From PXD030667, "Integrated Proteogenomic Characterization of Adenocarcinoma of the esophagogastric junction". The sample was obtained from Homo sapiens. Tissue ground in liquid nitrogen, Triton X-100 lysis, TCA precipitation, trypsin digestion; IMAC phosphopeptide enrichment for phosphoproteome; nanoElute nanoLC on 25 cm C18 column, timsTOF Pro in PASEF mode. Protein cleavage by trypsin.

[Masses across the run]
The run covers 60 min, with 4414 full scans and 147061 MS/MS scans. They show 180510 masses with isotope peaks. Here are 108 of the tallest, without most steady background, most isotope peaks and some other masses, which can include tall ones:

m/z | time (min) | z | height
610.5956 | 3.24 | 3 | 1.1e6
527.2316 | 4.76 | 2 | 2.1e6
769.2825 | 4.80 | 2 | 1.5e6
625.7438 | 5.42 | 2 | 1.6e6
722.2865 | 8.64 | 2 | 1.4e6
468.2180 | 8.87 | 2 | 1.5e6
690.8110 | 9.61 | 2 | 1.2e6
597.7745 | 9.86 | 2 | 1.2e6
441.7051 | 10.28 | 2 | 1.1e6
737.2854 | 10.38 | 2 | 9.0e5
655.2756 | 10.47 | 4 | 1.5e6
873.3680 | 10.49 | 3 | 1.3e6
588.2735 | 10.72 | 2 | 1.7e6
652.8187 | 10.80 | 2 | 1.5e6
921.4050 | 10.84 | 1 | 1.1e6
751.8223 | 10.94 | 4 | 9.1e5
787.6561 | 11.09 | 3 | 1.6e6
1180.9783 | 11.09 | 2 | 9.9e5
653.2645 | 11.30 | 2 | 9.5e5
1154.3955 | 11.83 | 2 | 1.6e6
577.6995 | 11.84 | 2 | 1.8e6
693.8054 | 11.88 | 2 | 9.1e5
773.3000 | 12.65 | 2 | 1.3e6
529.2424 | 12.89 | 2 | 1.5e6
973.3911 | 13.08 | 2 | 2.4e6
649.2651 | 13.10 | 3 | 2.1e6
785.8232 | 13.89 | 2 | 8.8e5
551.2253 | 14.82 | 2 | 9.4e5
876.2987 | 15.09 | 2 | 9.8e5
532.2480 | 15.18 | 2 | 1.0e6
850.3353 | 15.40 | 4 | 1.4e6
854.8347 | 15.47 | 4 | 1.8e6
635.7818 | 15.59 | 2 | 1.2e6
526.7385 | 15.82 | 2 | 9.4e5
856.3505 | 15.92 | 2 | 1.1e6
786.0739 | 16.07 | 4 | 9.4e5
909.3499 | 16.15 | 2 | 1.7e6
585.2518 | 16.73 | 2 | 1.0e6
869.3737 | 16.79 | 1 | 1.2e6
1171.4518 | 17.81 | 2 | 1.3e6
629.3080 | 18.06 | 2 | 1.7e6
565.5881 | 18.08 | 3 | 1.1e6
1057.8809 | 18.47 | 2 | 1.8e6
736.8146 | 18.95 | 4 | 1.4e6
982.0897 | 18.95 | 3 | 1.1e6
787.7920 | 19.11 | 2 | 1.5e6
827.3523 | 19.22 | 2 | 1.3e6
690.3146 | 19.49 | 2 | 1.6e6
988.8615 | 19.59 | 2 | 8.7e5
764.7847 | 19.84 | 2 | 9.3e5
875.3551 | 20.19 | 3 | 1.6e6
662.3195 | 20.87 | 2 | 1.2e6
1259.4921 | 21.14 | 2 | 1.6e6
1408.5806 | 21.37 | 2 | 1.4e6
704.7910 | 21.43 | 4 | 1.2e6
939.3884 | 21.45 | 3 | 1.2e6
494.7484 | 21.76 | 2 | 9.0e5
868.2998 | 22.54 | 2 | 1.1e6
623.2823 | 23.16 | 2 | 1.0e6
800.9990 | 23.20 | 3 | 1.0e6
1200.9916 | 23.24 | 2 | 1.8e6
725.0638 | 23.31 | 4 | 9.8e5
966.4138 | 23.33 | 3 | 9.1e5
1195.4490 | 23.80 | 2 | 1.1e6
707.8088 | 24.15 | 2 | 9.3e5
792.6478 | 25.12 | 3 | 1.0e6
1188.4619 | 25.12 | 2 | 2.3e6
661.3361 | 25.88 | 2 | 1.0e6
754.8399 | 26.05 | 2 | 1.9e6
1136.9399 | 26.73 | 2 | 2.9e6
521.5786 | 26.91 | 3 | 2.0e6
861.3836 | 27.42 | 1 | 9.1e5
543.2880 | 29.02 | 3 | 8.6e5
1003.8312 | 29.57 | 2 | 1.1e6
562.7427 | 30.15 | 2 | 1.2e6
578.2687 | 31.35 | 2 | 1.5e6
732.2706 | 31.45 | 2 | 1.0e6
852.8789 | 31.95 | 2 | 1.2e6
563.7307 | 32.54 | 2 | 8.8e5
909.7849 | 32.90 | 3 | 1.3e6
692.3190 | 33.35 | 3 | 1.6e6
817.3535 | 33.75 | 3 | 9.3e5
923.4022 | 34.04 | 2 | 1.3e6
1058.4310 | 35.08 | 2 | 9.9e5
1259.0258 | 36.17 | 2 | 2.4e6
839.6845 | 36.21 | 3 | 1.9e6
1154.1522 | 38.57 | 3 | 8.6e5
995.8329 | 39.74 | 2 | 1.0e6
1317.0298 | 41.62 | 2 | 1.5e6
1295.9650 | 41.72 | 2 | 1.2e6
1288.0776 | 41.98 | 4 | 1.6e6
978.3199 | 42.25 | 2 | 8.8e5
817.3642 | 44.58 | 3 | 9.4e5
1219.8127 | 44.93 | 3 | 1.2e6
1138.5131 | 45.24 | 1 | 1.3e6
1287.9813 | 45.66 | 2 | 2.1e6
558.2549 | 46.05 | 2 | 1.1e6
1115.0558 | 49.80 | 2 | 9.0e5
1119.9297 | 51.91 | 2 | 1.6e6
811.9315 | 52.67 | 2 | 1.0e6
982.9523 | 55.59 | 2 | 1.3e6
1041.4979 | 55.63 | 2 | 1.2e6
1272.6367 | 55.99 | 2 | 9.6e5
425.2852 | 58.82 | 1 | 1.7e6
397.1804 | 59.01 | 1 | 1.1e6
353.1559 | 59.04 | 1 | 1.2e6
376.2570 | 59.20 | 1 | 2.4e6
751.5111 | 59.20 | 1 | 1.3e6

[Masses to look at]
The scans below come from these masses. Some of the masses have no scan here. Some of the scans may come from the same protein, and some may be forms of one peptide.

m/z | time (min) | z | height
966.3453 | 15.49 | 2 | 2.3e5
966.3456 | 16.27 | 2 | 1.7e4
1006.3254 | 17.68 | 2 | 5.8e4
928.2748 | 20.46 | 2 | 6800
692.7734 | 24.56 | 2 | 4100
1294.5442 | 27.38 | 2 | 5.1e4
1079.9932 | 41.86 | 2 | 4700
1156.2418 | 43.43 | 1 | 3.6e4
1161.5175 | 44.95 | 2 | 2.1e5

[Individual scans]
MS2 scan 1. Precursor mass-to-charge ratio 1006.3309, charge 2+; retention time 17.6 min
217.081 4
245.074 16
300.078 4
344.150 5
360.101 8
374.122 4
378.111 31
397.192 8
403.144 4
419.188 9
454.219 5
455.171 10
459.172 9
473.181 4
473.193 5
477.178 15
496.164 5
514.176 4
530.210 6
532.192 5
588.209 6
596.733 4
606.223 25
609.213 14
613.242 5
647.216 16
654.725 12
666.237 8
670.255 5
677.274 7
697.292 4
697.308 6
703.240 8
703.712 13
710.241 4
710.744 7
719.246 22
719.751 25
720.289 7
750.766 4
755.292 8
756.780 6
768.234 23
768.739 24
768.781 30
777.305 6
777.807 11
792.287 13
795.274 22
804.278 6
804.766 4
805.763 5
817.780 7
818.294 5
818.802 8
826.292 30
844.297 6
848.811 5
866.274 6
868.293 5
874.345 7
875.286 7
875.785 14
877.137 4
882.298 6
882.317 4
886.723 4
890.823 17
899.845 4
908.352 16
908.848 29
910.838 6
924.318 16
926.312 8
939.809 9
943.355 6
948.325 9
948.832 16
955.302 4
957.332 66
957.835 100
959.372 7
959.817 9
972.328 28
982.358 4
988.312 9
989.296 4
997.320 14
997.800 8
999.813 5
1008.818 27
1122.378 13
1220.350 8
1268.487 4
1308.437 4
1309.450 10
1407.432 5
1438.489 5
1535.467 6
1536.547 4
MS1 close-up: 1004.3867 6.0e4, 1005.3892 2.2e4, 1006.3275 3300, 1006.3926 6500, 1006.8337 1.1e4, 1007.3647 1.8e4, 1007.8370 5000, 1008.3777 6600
Assignment: RGGGS[+79.9663]GGGEES[+79.9663]EGEEVDED
Match confidence: firm
From: Transcriptional regulator protein Pur-beta (PURB, Q96QR8)
Matched peaks: y3 +DED (378.111), y4 +V (477.178), y5 +E (606.223), y7 +GE (792.287), b7 (609.213), b8 +G (666.237), b9 +E (795.274), b10 +E (924.318), b12 +S[+79.9663]E (1220.350), b14(2+) +GE (703.712), b15 +E (1535.467), b15(2+) (768.234), b16(2+) +V (817.780), b17(2+) +D (875.286), b18(2+) +E (939.809), y2-18 (245.074), y3-18 (360.101), y4-18 (459.172), y5-18 (588.209), b5-98 (397.192), b6-98 (454.219), b9-98 (697.308), b12-98 (1122.378), b14-98 (1308.437), b14-98(2+) (654.725), b15-98(2+) (719.246), b16-98 (1536.547), b16-98(2+) (768.781), b17-98(2+) (826.292), b17-18(2+) (866.274), b18-98(2+) (890.823), p-98(2+) (957.332), p-18(2+) (997.320), p-17(2+) (997.800), b15-98(2+) isotope (719.751), b15(2+) isotope (768.739), p-98(2+) isotope (957.835)

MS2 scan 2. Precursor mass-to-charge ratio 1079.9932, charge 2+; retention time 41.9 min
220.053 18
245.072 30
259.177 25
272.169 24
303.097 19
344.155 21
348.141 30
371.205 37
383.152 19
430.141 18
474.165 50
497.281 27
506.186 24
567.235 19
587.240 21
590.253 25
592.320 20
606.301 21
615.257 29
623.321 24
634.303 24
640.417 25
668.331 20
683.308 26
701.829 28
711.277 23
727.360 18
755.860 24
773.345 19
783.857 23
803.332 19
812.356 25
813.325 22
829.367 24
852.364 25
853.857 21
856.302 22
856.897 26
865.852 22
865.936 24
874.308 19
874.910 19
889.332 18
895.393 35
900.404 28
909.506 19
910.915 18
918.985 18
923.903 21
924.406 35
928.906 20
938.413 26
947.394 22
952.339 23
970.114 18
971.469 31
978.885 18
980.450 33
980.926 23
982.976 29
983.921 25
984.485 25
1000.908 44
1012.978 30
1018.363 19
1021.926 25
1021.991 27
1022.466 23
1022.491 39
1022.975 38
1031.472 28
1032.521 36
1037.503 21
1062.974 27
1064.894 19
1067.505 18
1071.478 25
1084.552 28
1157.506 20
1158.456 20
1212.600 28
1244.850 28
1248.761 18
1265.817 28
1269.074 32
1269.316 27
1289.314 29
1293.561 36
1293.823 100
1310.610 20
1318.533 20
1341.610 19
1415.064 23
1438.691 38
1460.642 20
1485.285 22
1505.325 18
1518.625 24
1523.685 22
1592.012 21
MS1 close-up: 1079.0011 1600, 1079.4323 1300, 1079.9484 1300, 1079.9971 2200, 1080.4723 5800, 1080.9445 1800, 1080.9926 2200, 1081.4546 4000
Assignment: AQLGPSS[+79.9663]PEQLAAGAEEGGGPR
Match confidence: fair
Alternative assignments: AQLGPS[+79.9663]SPEQLAAGAEEGGGPR - speculative
Positional isomers that this scan does not fully resolve.
From: Transcriptional regulator protein Pur-beta (PURB, Q96QR8), if the peptide is right
Matched peaks for the leading candidate: y2 +PR (272.169), y9 (829.367), y10 +A (900.404), y11 +A (971.469), y12 +L (1084.552), y13 +Q (1212.600), y15 +PE (1438.691), y18(2+) +PSS[+79.9663] (895.393), y19(2+) +G (923.903), y20(2+) +L (980.450), b9 (947.394), y7-18 (683.308), y9-17 (812.356), y12-17 (1067.505), y19-98(2+) (874.910), b7-98 (623.321), p-17(2+) (1071.478), y19(2+) isotope (924.406)

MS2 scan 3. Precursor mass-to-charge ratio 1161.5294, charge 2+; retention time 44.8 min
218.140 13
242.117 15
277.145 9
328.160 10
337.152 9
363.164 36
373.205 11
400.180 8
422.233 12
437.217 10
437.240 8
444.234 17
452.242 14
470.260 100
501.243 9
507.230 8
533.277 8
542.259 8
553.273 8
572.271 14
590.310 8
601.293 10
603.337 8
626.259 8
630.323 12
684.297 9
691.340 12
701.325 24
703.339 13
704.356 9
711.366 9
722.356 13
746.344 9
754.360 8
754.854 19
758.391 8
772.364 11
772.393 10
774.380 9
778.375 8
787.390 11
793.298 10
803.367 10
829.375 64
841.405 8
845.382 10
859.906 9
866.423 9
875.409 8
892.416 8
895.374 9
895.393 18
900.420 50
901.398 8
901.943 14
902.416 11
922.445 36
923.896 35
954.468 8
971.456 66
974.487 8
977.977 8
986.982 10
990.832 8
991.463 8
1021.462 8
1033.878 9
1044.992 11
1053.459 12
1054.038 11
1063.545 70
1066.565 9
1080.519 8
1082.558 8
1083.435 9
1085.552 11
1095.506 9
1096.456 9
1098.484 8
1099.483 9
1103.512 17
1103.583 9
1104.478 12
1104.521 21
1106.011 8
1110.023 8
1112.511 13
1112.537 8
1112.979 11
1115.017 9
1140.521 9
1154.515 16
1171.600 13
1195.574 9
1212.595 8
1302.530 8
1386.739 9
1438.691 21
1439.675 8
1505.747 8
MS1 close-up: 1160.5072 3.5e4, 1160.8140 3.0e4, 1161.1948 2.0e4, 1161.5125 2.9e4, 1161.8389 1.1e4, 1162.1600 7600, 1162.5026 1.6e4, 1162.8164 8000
Assignment: YAQLGPSS[+79.9663]PEQLAAGAEEGGGPR
Match confidence: good
From: Transcriptional regulator protein Pur-beta (PURB, Q96QR8)
Matched peaks: y6 (572.271), y7 +E (701.325), y8 +A (772.364), y9 +G (829.375), y10 +A (900.420), y11 +A (971.456), y13 +QL (1212.595), y15 +PE (1438.691), y18(2+) +PSS[+79.9663] (895.393), y19(2+) +G (923.896), b3 +YAQ (363.164), b5 +LG (533.277), b6 +P (630.323), y7-17 (684.297), y8-18 (754.360), y13-17 (1195.574), b11-98 (1140.521), p-98(2+) (1112.537)

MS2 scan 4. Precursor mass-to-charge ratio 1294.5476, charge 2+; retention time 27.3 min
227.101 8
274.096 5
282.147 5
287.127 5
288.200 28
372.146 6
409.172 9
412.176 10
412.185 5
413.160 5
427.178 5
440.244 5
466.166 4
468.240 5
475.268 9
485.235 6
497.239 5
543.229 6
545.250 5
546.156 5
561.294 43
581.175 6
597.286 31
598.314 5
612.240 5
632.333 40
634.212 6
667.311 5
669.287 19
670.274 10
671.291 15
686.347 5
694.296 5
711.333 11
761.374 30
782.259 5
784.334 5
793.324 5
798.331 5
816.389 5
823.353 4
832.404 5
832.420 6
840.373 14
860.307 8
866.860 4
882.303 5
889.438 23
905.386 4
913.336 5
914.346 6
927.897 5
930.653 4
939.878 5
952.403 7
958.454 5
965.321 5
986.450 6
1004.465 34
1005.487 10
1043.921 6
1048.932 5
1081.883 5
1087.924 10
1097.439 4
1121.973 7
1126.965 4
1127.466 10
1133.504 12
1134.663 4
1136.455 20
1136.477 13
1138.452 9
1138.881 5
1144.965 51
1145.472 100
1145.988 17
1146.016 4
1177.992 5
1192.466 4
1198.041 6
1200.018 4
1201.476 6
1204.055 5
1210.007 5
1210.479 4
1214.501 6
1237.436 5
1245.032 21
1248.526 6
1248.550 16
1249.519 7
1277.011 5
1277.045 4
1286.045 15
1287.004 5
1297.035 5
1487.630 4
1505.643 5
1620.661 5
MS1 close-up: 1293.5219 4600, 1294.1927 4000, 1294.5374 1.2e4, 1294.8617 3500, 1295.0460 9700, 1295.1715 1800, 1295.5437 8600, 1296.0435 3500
Assignment: not identified

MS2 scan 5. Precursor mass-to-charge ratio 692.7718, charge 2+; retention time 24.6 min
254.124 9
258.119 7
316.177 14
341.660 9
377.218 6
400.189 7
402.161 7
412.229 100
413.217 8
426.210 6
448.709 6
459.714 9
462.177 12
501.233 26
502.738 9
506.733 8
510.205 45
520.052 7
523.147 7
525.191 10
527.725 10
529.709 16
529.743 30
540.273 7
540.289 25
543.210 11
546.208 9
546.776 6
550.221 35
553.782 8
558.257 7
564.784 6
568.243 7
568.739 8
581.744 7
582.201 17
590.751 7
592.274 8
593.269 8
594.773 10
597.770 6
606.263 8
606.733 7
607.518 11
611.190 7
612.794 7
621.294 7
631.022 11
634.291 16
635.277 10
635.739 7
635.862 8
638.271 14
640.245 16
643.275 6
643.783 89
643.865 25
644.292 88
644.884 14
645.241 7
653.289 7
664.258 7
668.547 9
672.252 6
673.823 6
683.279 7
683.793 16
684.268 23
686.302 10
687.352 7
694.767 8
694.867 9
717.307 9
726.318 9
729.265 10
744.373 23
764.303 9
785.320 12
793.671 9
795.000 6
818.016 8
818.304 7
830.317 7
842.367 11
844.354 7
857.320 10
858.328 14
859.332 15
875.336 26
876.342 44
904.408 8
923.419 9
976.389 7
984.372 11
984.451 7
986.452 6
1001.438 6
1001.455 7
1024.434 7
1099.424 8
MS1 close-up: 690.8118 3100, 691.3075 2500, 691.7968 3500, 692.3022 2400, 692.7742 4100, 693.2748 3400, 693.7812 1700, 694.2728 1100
Assignment: GGGGGPC[+57.0215]GFQPAS[+79.9663]R
Match confidence: firm
From: Transcriptional regulator protein Pur-beta (PURB, Q96QR8)
Matched peaks: y4 (510.205), y5 +Q (638.271), y6 +F (785.320), y7 +G (842.367), y9 +PC[+57.0215] (1099.424), y9(2+) (550.221), y12(2+) +GGG (635.739), y13(2+) +G (664.258), b10 (875.336), y4-98 (412.229), y5-98 (540.289), y6-98 (687.352), y7-98 (744.373), y8-98 (904.408), y8-18 (984.372), y9-98 (1001.455), y9-98(2+) (501.233), y10-98(2+) (529.743), y11-98(2+) (558.257), b7-18 (525.191), b8-18 (582.201), b9-18 (729.265), b10-18 (857.320), b10-17 (858.328), p-98(2+) (643.783), p-17(2+) (684.268), PC[+57.0215]GF internal (462.177)

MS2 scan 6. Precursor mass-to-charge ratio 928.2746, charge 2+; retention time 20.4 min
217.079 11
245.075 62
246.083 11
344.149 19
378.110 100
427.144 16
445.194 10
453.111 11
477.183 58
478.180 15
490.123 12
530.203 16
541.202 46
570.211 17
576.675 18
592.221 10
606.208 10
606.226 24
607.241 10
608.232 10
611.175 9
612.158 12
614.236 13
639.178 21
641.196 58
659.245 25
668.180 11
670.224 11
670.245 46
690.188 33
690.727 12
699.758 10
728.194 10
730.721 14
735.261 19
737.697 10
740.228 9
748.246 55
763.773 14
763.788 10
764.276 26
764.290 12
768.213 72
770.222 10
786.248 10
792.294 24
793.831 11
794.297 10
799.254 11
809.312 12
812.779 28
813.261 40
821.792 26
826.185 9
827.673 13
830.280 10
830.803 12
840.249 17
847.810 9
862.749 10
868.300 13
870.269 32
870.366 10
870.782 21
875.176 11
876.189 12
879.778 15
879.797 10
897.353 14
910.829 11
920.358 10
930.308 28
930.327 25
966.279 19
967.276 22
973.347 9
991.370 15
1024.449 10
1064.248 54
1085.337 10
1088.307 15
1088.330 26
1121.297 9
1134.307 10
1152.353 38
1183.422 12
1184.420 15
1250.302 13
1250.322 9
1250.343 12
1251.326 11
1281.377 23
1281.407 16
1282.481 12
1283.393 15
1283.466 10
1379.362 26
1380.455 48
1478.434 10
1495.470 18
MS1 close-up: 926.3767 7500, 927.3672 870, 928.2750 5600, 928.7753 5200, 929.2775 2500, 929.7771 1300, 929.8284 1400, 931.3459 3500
Compared with scan 1, this peptide measures about 156.11 Da lighter. Recurring here: that scan's y3, y4, y5 and y7. Moved by the same mass: that scan's b7 to 453.111 (b6 here), b10 to 768.213 (b9 here), b12 to 1064.248 (b11 here), b15 to 1379.362 (b14 here).
Assignment: GGGS[+79.9663]GGGEES[+79.9663]EGEEVDED
Match confidence: firm
From: Transcriptional regulator protein Pur-beta (PURB, Q96QR8)
Matched peaks: y3 +DED (378.110), y4 +V (477.183), y5 +E (606.226), y6 +E (735.261), y7 +G (792.294), y9 +S[+79.9663]E (1088.330), b6 (453.111), b8 +GE (639.178), b9 +E (768.213), b11 +S[+79.9663]E (1064.248), b12 +G (1121.297), b13 +E (1250.322), b14 +E (1379.362), b15 +V (1478.434), y2-18 (245.075), b8-98 (541.202), b9-98 (670.245), b11-98 (966.279), b13-98 (1152.353), b14-98 (1281.377), b15-98 (1380.455), b16-98 (1495.470), a9 (740.228), b11-98 isotope (967.276), b13 isotope (1251.326)

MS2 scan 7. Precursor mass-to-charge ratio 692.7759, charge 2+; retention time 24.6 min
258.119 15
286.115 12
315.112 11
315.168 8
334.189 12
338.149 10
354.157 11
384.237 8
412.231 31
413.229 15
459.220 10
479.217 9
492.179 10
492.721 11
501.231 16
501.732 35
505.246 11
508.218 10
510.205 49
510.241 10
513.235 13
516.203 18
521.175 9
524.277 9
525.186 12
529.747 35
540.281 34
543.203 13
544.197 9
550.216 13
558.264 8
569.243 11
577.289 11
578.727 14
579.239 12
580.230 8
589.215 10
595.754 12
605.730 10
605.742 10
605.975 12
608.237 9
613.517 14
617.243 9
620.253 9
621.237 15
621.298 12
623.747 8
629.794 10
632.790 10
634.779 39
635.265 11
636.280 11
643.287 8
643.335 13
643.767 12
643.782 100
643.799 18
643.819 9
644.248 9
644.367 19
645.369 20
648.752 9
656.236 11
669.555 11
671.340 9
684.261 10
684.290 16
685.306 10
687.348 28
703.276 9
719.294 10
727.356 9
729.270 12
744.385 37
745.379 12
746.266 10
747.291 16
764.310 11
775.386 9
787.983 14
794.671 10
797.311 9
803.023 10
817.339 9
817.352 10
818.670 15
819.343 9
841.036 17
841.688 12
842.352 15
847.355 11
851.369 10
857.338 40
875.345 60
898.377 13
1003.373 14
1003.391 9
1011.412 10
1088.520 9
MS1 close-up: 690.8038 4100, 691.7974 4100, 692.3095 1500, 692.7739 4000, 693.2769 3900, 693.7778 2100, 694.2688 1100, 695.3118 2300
Same precursor as scan 5 and at about the same time. Recurring here: scan 5's b10, y4, y7 and y9(2+).
Assignment: GGGGGPC[+57.0215]GFQPAS[+79.9663]R
Match confidence: firm
From: Transcriptional regulator protein Pur-beta (PURB, Q96QR8)
Matched peaks: y4 (510.205), y7 +GFQ (842.352), y9(2+) +PC[+57.0215] (550.216), y10(2+) +G (578.727), b5 (286.115), b7 +PC[+57.0215] (543.203), b9 +GF (747.291), b10 +Q (875.345), y4-98 (412.231), y5-98 (540.281), y5-18 (620.253), y5-17 (621.237), y6-98 (687.348), y7-98 (744.385), y9-98(2+) (501.231), y10-98(2+) (529.747), y11-98(2+) (558.264), b7-18 (525.186), b9-18 (729.270), b10-18 (857.338), a5 (258.119), a9 (719.294), p-98(2+) (643.782), p-17(2+) (684.261), GPC[+57.0215] internal (315.112)

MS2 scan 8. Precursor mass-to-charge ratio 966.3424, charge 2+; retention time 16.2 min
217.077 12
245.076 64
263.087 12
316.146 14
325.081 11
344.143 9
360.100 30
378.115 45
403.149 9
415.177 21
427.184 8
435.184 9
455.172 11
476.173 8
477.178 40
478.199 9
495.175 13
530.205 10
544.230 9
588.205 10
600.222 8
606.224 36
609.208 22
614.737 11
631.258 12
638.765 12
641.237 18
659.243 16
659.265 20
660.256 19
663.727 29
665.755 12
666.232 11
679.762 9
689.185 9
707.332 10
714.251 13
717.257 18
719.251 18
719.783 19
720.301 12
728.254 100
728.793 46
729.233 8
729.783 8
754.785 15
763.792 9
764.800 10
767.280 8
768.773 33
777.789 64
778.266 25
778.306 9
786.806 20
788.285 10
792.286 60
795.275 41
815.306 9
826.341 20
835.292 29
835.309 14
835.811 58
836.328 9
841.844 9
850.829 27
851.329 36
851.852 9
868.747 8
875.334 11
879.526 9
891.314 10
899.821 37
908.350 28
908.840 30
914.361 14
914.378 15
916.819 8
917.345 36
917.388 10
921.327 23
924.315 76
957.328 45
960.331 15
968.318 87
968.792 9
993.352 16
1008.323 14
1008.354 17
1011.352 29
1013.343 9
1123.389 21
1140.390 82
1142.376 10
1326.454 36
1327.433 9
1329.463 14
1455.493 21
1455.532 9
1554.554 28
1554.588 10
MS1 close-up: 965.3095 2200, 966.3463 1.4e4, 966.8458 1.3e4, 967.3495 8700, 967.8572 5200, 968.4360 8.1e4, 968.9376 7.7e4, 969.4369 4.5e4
Relative to scan 1, this peptide measures about 79.98 Da lighter. Shared peaks include that scan's b7, b8, b9, b10, y3, y4, y5 and y7. Shifted by that mass, divided by the ion's charge: that scan's b12 to 1140.390, b14(2+) to 663.727, b15 to 1455.493, b15(2+) to 728.254, b16(2+) to 777.789.
Assignment: RGGGS[+79.9663]GGGEESEGEEVDED
Match confidence: firm
From: Transcriptional regulator protein Pur-beta (PURB, Q96QR8)
Matched peaks: y2 +ED (263.087), y3 +D (378.115), y4 +V (477.178), y5 +E (606.224), y7 +GE (792.286), y8 +E (921.327), y9 +S (1008.354), b5 (495.175), b7 +GG (609.208), b8 +G (666.232), b9 +E (795.275), b10 +E (924.315), b11 +S (1011.352), b12 +E (1140.390), b14 +GE (1326.454), b14(2+) (663.727), b15 +E (1455.493), b15(2+) (728.254), b16 +V (1554.554), b16(2+) (777.789), b17(2+) +D (835.309), b18(2+) +E (899.821), y2-18 (245.076), y3-18 (360.100), y5-18 (588.205), y6-18 (717.257), b10-98 (826.341), b11-18 (993.352), b14-98(2+) (614.737), b15-18(2+) (719.251), b16-98(2+) (728.793), b16-18(2+) (768.773), b18-98(2+) (850.829), b18-17(2+) (891.314), a9 (767.280), p-98(2+) (917.345), p-18(2+) (957.328), EVD internal (344.143), b18-98(2+) isotope (851.329)

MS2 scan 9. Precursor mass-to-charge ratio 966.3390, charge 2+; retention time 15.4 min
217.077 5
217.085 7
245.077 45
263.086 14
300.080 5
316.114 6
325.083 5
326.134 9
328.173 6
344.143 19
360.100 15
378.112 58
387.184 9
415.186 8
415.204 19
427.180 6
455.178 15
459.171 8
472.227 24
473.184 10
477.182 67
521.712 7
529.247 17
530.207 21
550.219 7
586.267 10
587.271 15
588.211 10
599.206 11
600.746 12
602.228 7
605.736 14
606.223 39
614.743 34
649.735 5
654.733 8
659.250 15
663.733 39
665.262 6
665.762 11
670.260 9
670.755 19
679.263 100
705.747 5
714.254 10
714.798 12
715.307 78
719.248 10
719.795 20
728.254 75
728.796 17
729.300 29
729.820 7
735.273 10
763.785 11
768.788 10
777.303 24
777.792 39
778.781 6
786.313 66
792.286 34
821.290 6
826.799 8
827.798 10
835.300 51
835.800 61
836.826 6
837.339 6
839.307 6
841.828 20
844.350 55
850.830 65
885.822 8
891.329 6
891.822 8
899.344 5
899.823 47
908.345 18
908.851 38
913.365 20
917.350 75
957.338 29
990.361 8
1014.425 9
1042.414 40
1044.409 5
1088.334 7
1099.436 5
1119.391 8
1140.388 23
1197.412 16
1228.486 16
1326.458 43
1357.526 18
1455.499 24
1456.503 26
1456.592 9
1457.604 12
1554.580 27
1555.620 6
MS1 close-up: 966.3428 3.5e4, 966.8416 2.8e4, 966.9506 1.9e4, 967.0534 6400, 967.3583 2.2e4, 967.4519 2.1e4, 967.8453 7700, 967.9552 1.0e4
The same precursor as scan 8. A modification may sit on another residue here, which would move the fragments between the two sites. The peaks in common include scan 8's b16(2+), b17(2+), b18(2+), y2, y3, y4, y5 and y7.
Assignment: RGGGSGGGEES[+79.9663]EGEEVDED
Match confidence: firm
From: Transcriptional regulator protein Pur-beta (PURB, Q96QR8)
Matched peaks: y2 +ED (263.086), y3 +D (378.112), y4 +V (477.182), y5 +E (606.223), y6 +E (735.273), y7 +G (792.286), y9 +S[+79.9663]E (1088.334), b4 (328.173), b5 +S (415.204), b6 +G (472.227), b7 +G (529.247), b8 +G (586.267), b9 +E (715.307), b10 +E (844.350), b12 +S[+79.9663]E (1140.388), b13 +G (1197.412), b13(2+) (599.206), b14 +E (1326.458), b14(2+) (663.733), b15 +E (1455.499), b15(2+) (728.254), b16 +V (1554.580), b16(2+) (777.792), b17(2+) +D (835.300), b18(2+) +E (899.823), y2-18 (245.077), y3-18 (360.100), y4-18 (459.171), y5-18 (588.211), y9-98 (990.361), y10-98 (1119.391), b11-98 (913.365), b12-98 (1042.414), b12-98(2+) (521.712), b13-98 (1099.436), b13-98(2+) (550.219), b14-98 (1228.486), b14-98(2+) (614.743), b14-18(2+) (654.733), b15-98 (1357.526), b15-98(2+) (679.263), b15-18(2+) (719.248), b16-98 (1456.592), b16-98(2+) (728.796), b16-18(2+) (768.788), b17-98(2+) (786.313), b18-98(2+) (850.830), p-98(2+) (917.350), p-18(2+) (957.338), GEE internal (316.114), EVD-18 internal (326.134), EVD internal (344.143), EEVD internal (473.184), b16-98(2+) isotope (729.300), b17(2+) isotope (835.800), b15 isotope (1456.503), b16-98 isotope (1457.604)

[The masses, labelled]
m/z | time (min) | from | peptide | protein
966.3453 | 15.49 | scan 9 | RGGGSGGGEES[+79.9663]EGEEVDED | PURB
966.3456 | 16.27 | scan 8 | RGGGS[+79.9663]GGGEESEGEEVDED | PURB
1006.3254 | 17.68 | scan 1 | RGGGS[+79.9663]GGGEES[+79.9663]EGEEVDED | PURB
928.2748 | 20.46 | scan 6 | GGGS[+79.9663]GGGEES[+79.9663]EGEEVDED | PURB
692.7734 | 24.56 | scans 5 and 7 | GGGGGPC[+57.0215]GFQPAS[+79.9663]R | PURB
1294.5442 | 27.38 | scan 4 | unknown | -
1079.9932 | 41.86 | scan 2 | AQLGPSS[+79.9663]PEQLAAGAEEGGGPR (uncertain) | PURB, if the peptide is right
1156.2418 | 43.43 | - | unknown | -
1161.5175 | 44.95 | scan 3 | YAQLGPSS[+79.9663]PEQLAAGAEEGGGPR | PURB

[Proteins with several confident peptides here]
- Scans 1, 3, 5, 6, 7, 8 and 9: 4 peptides of Transcriptional regulator protein Pur-beta (PURB, Q96QR8). These scans cover residues 11-24, 94-116 and 294-312 of its 312 residues. Scan 2 may belong here too.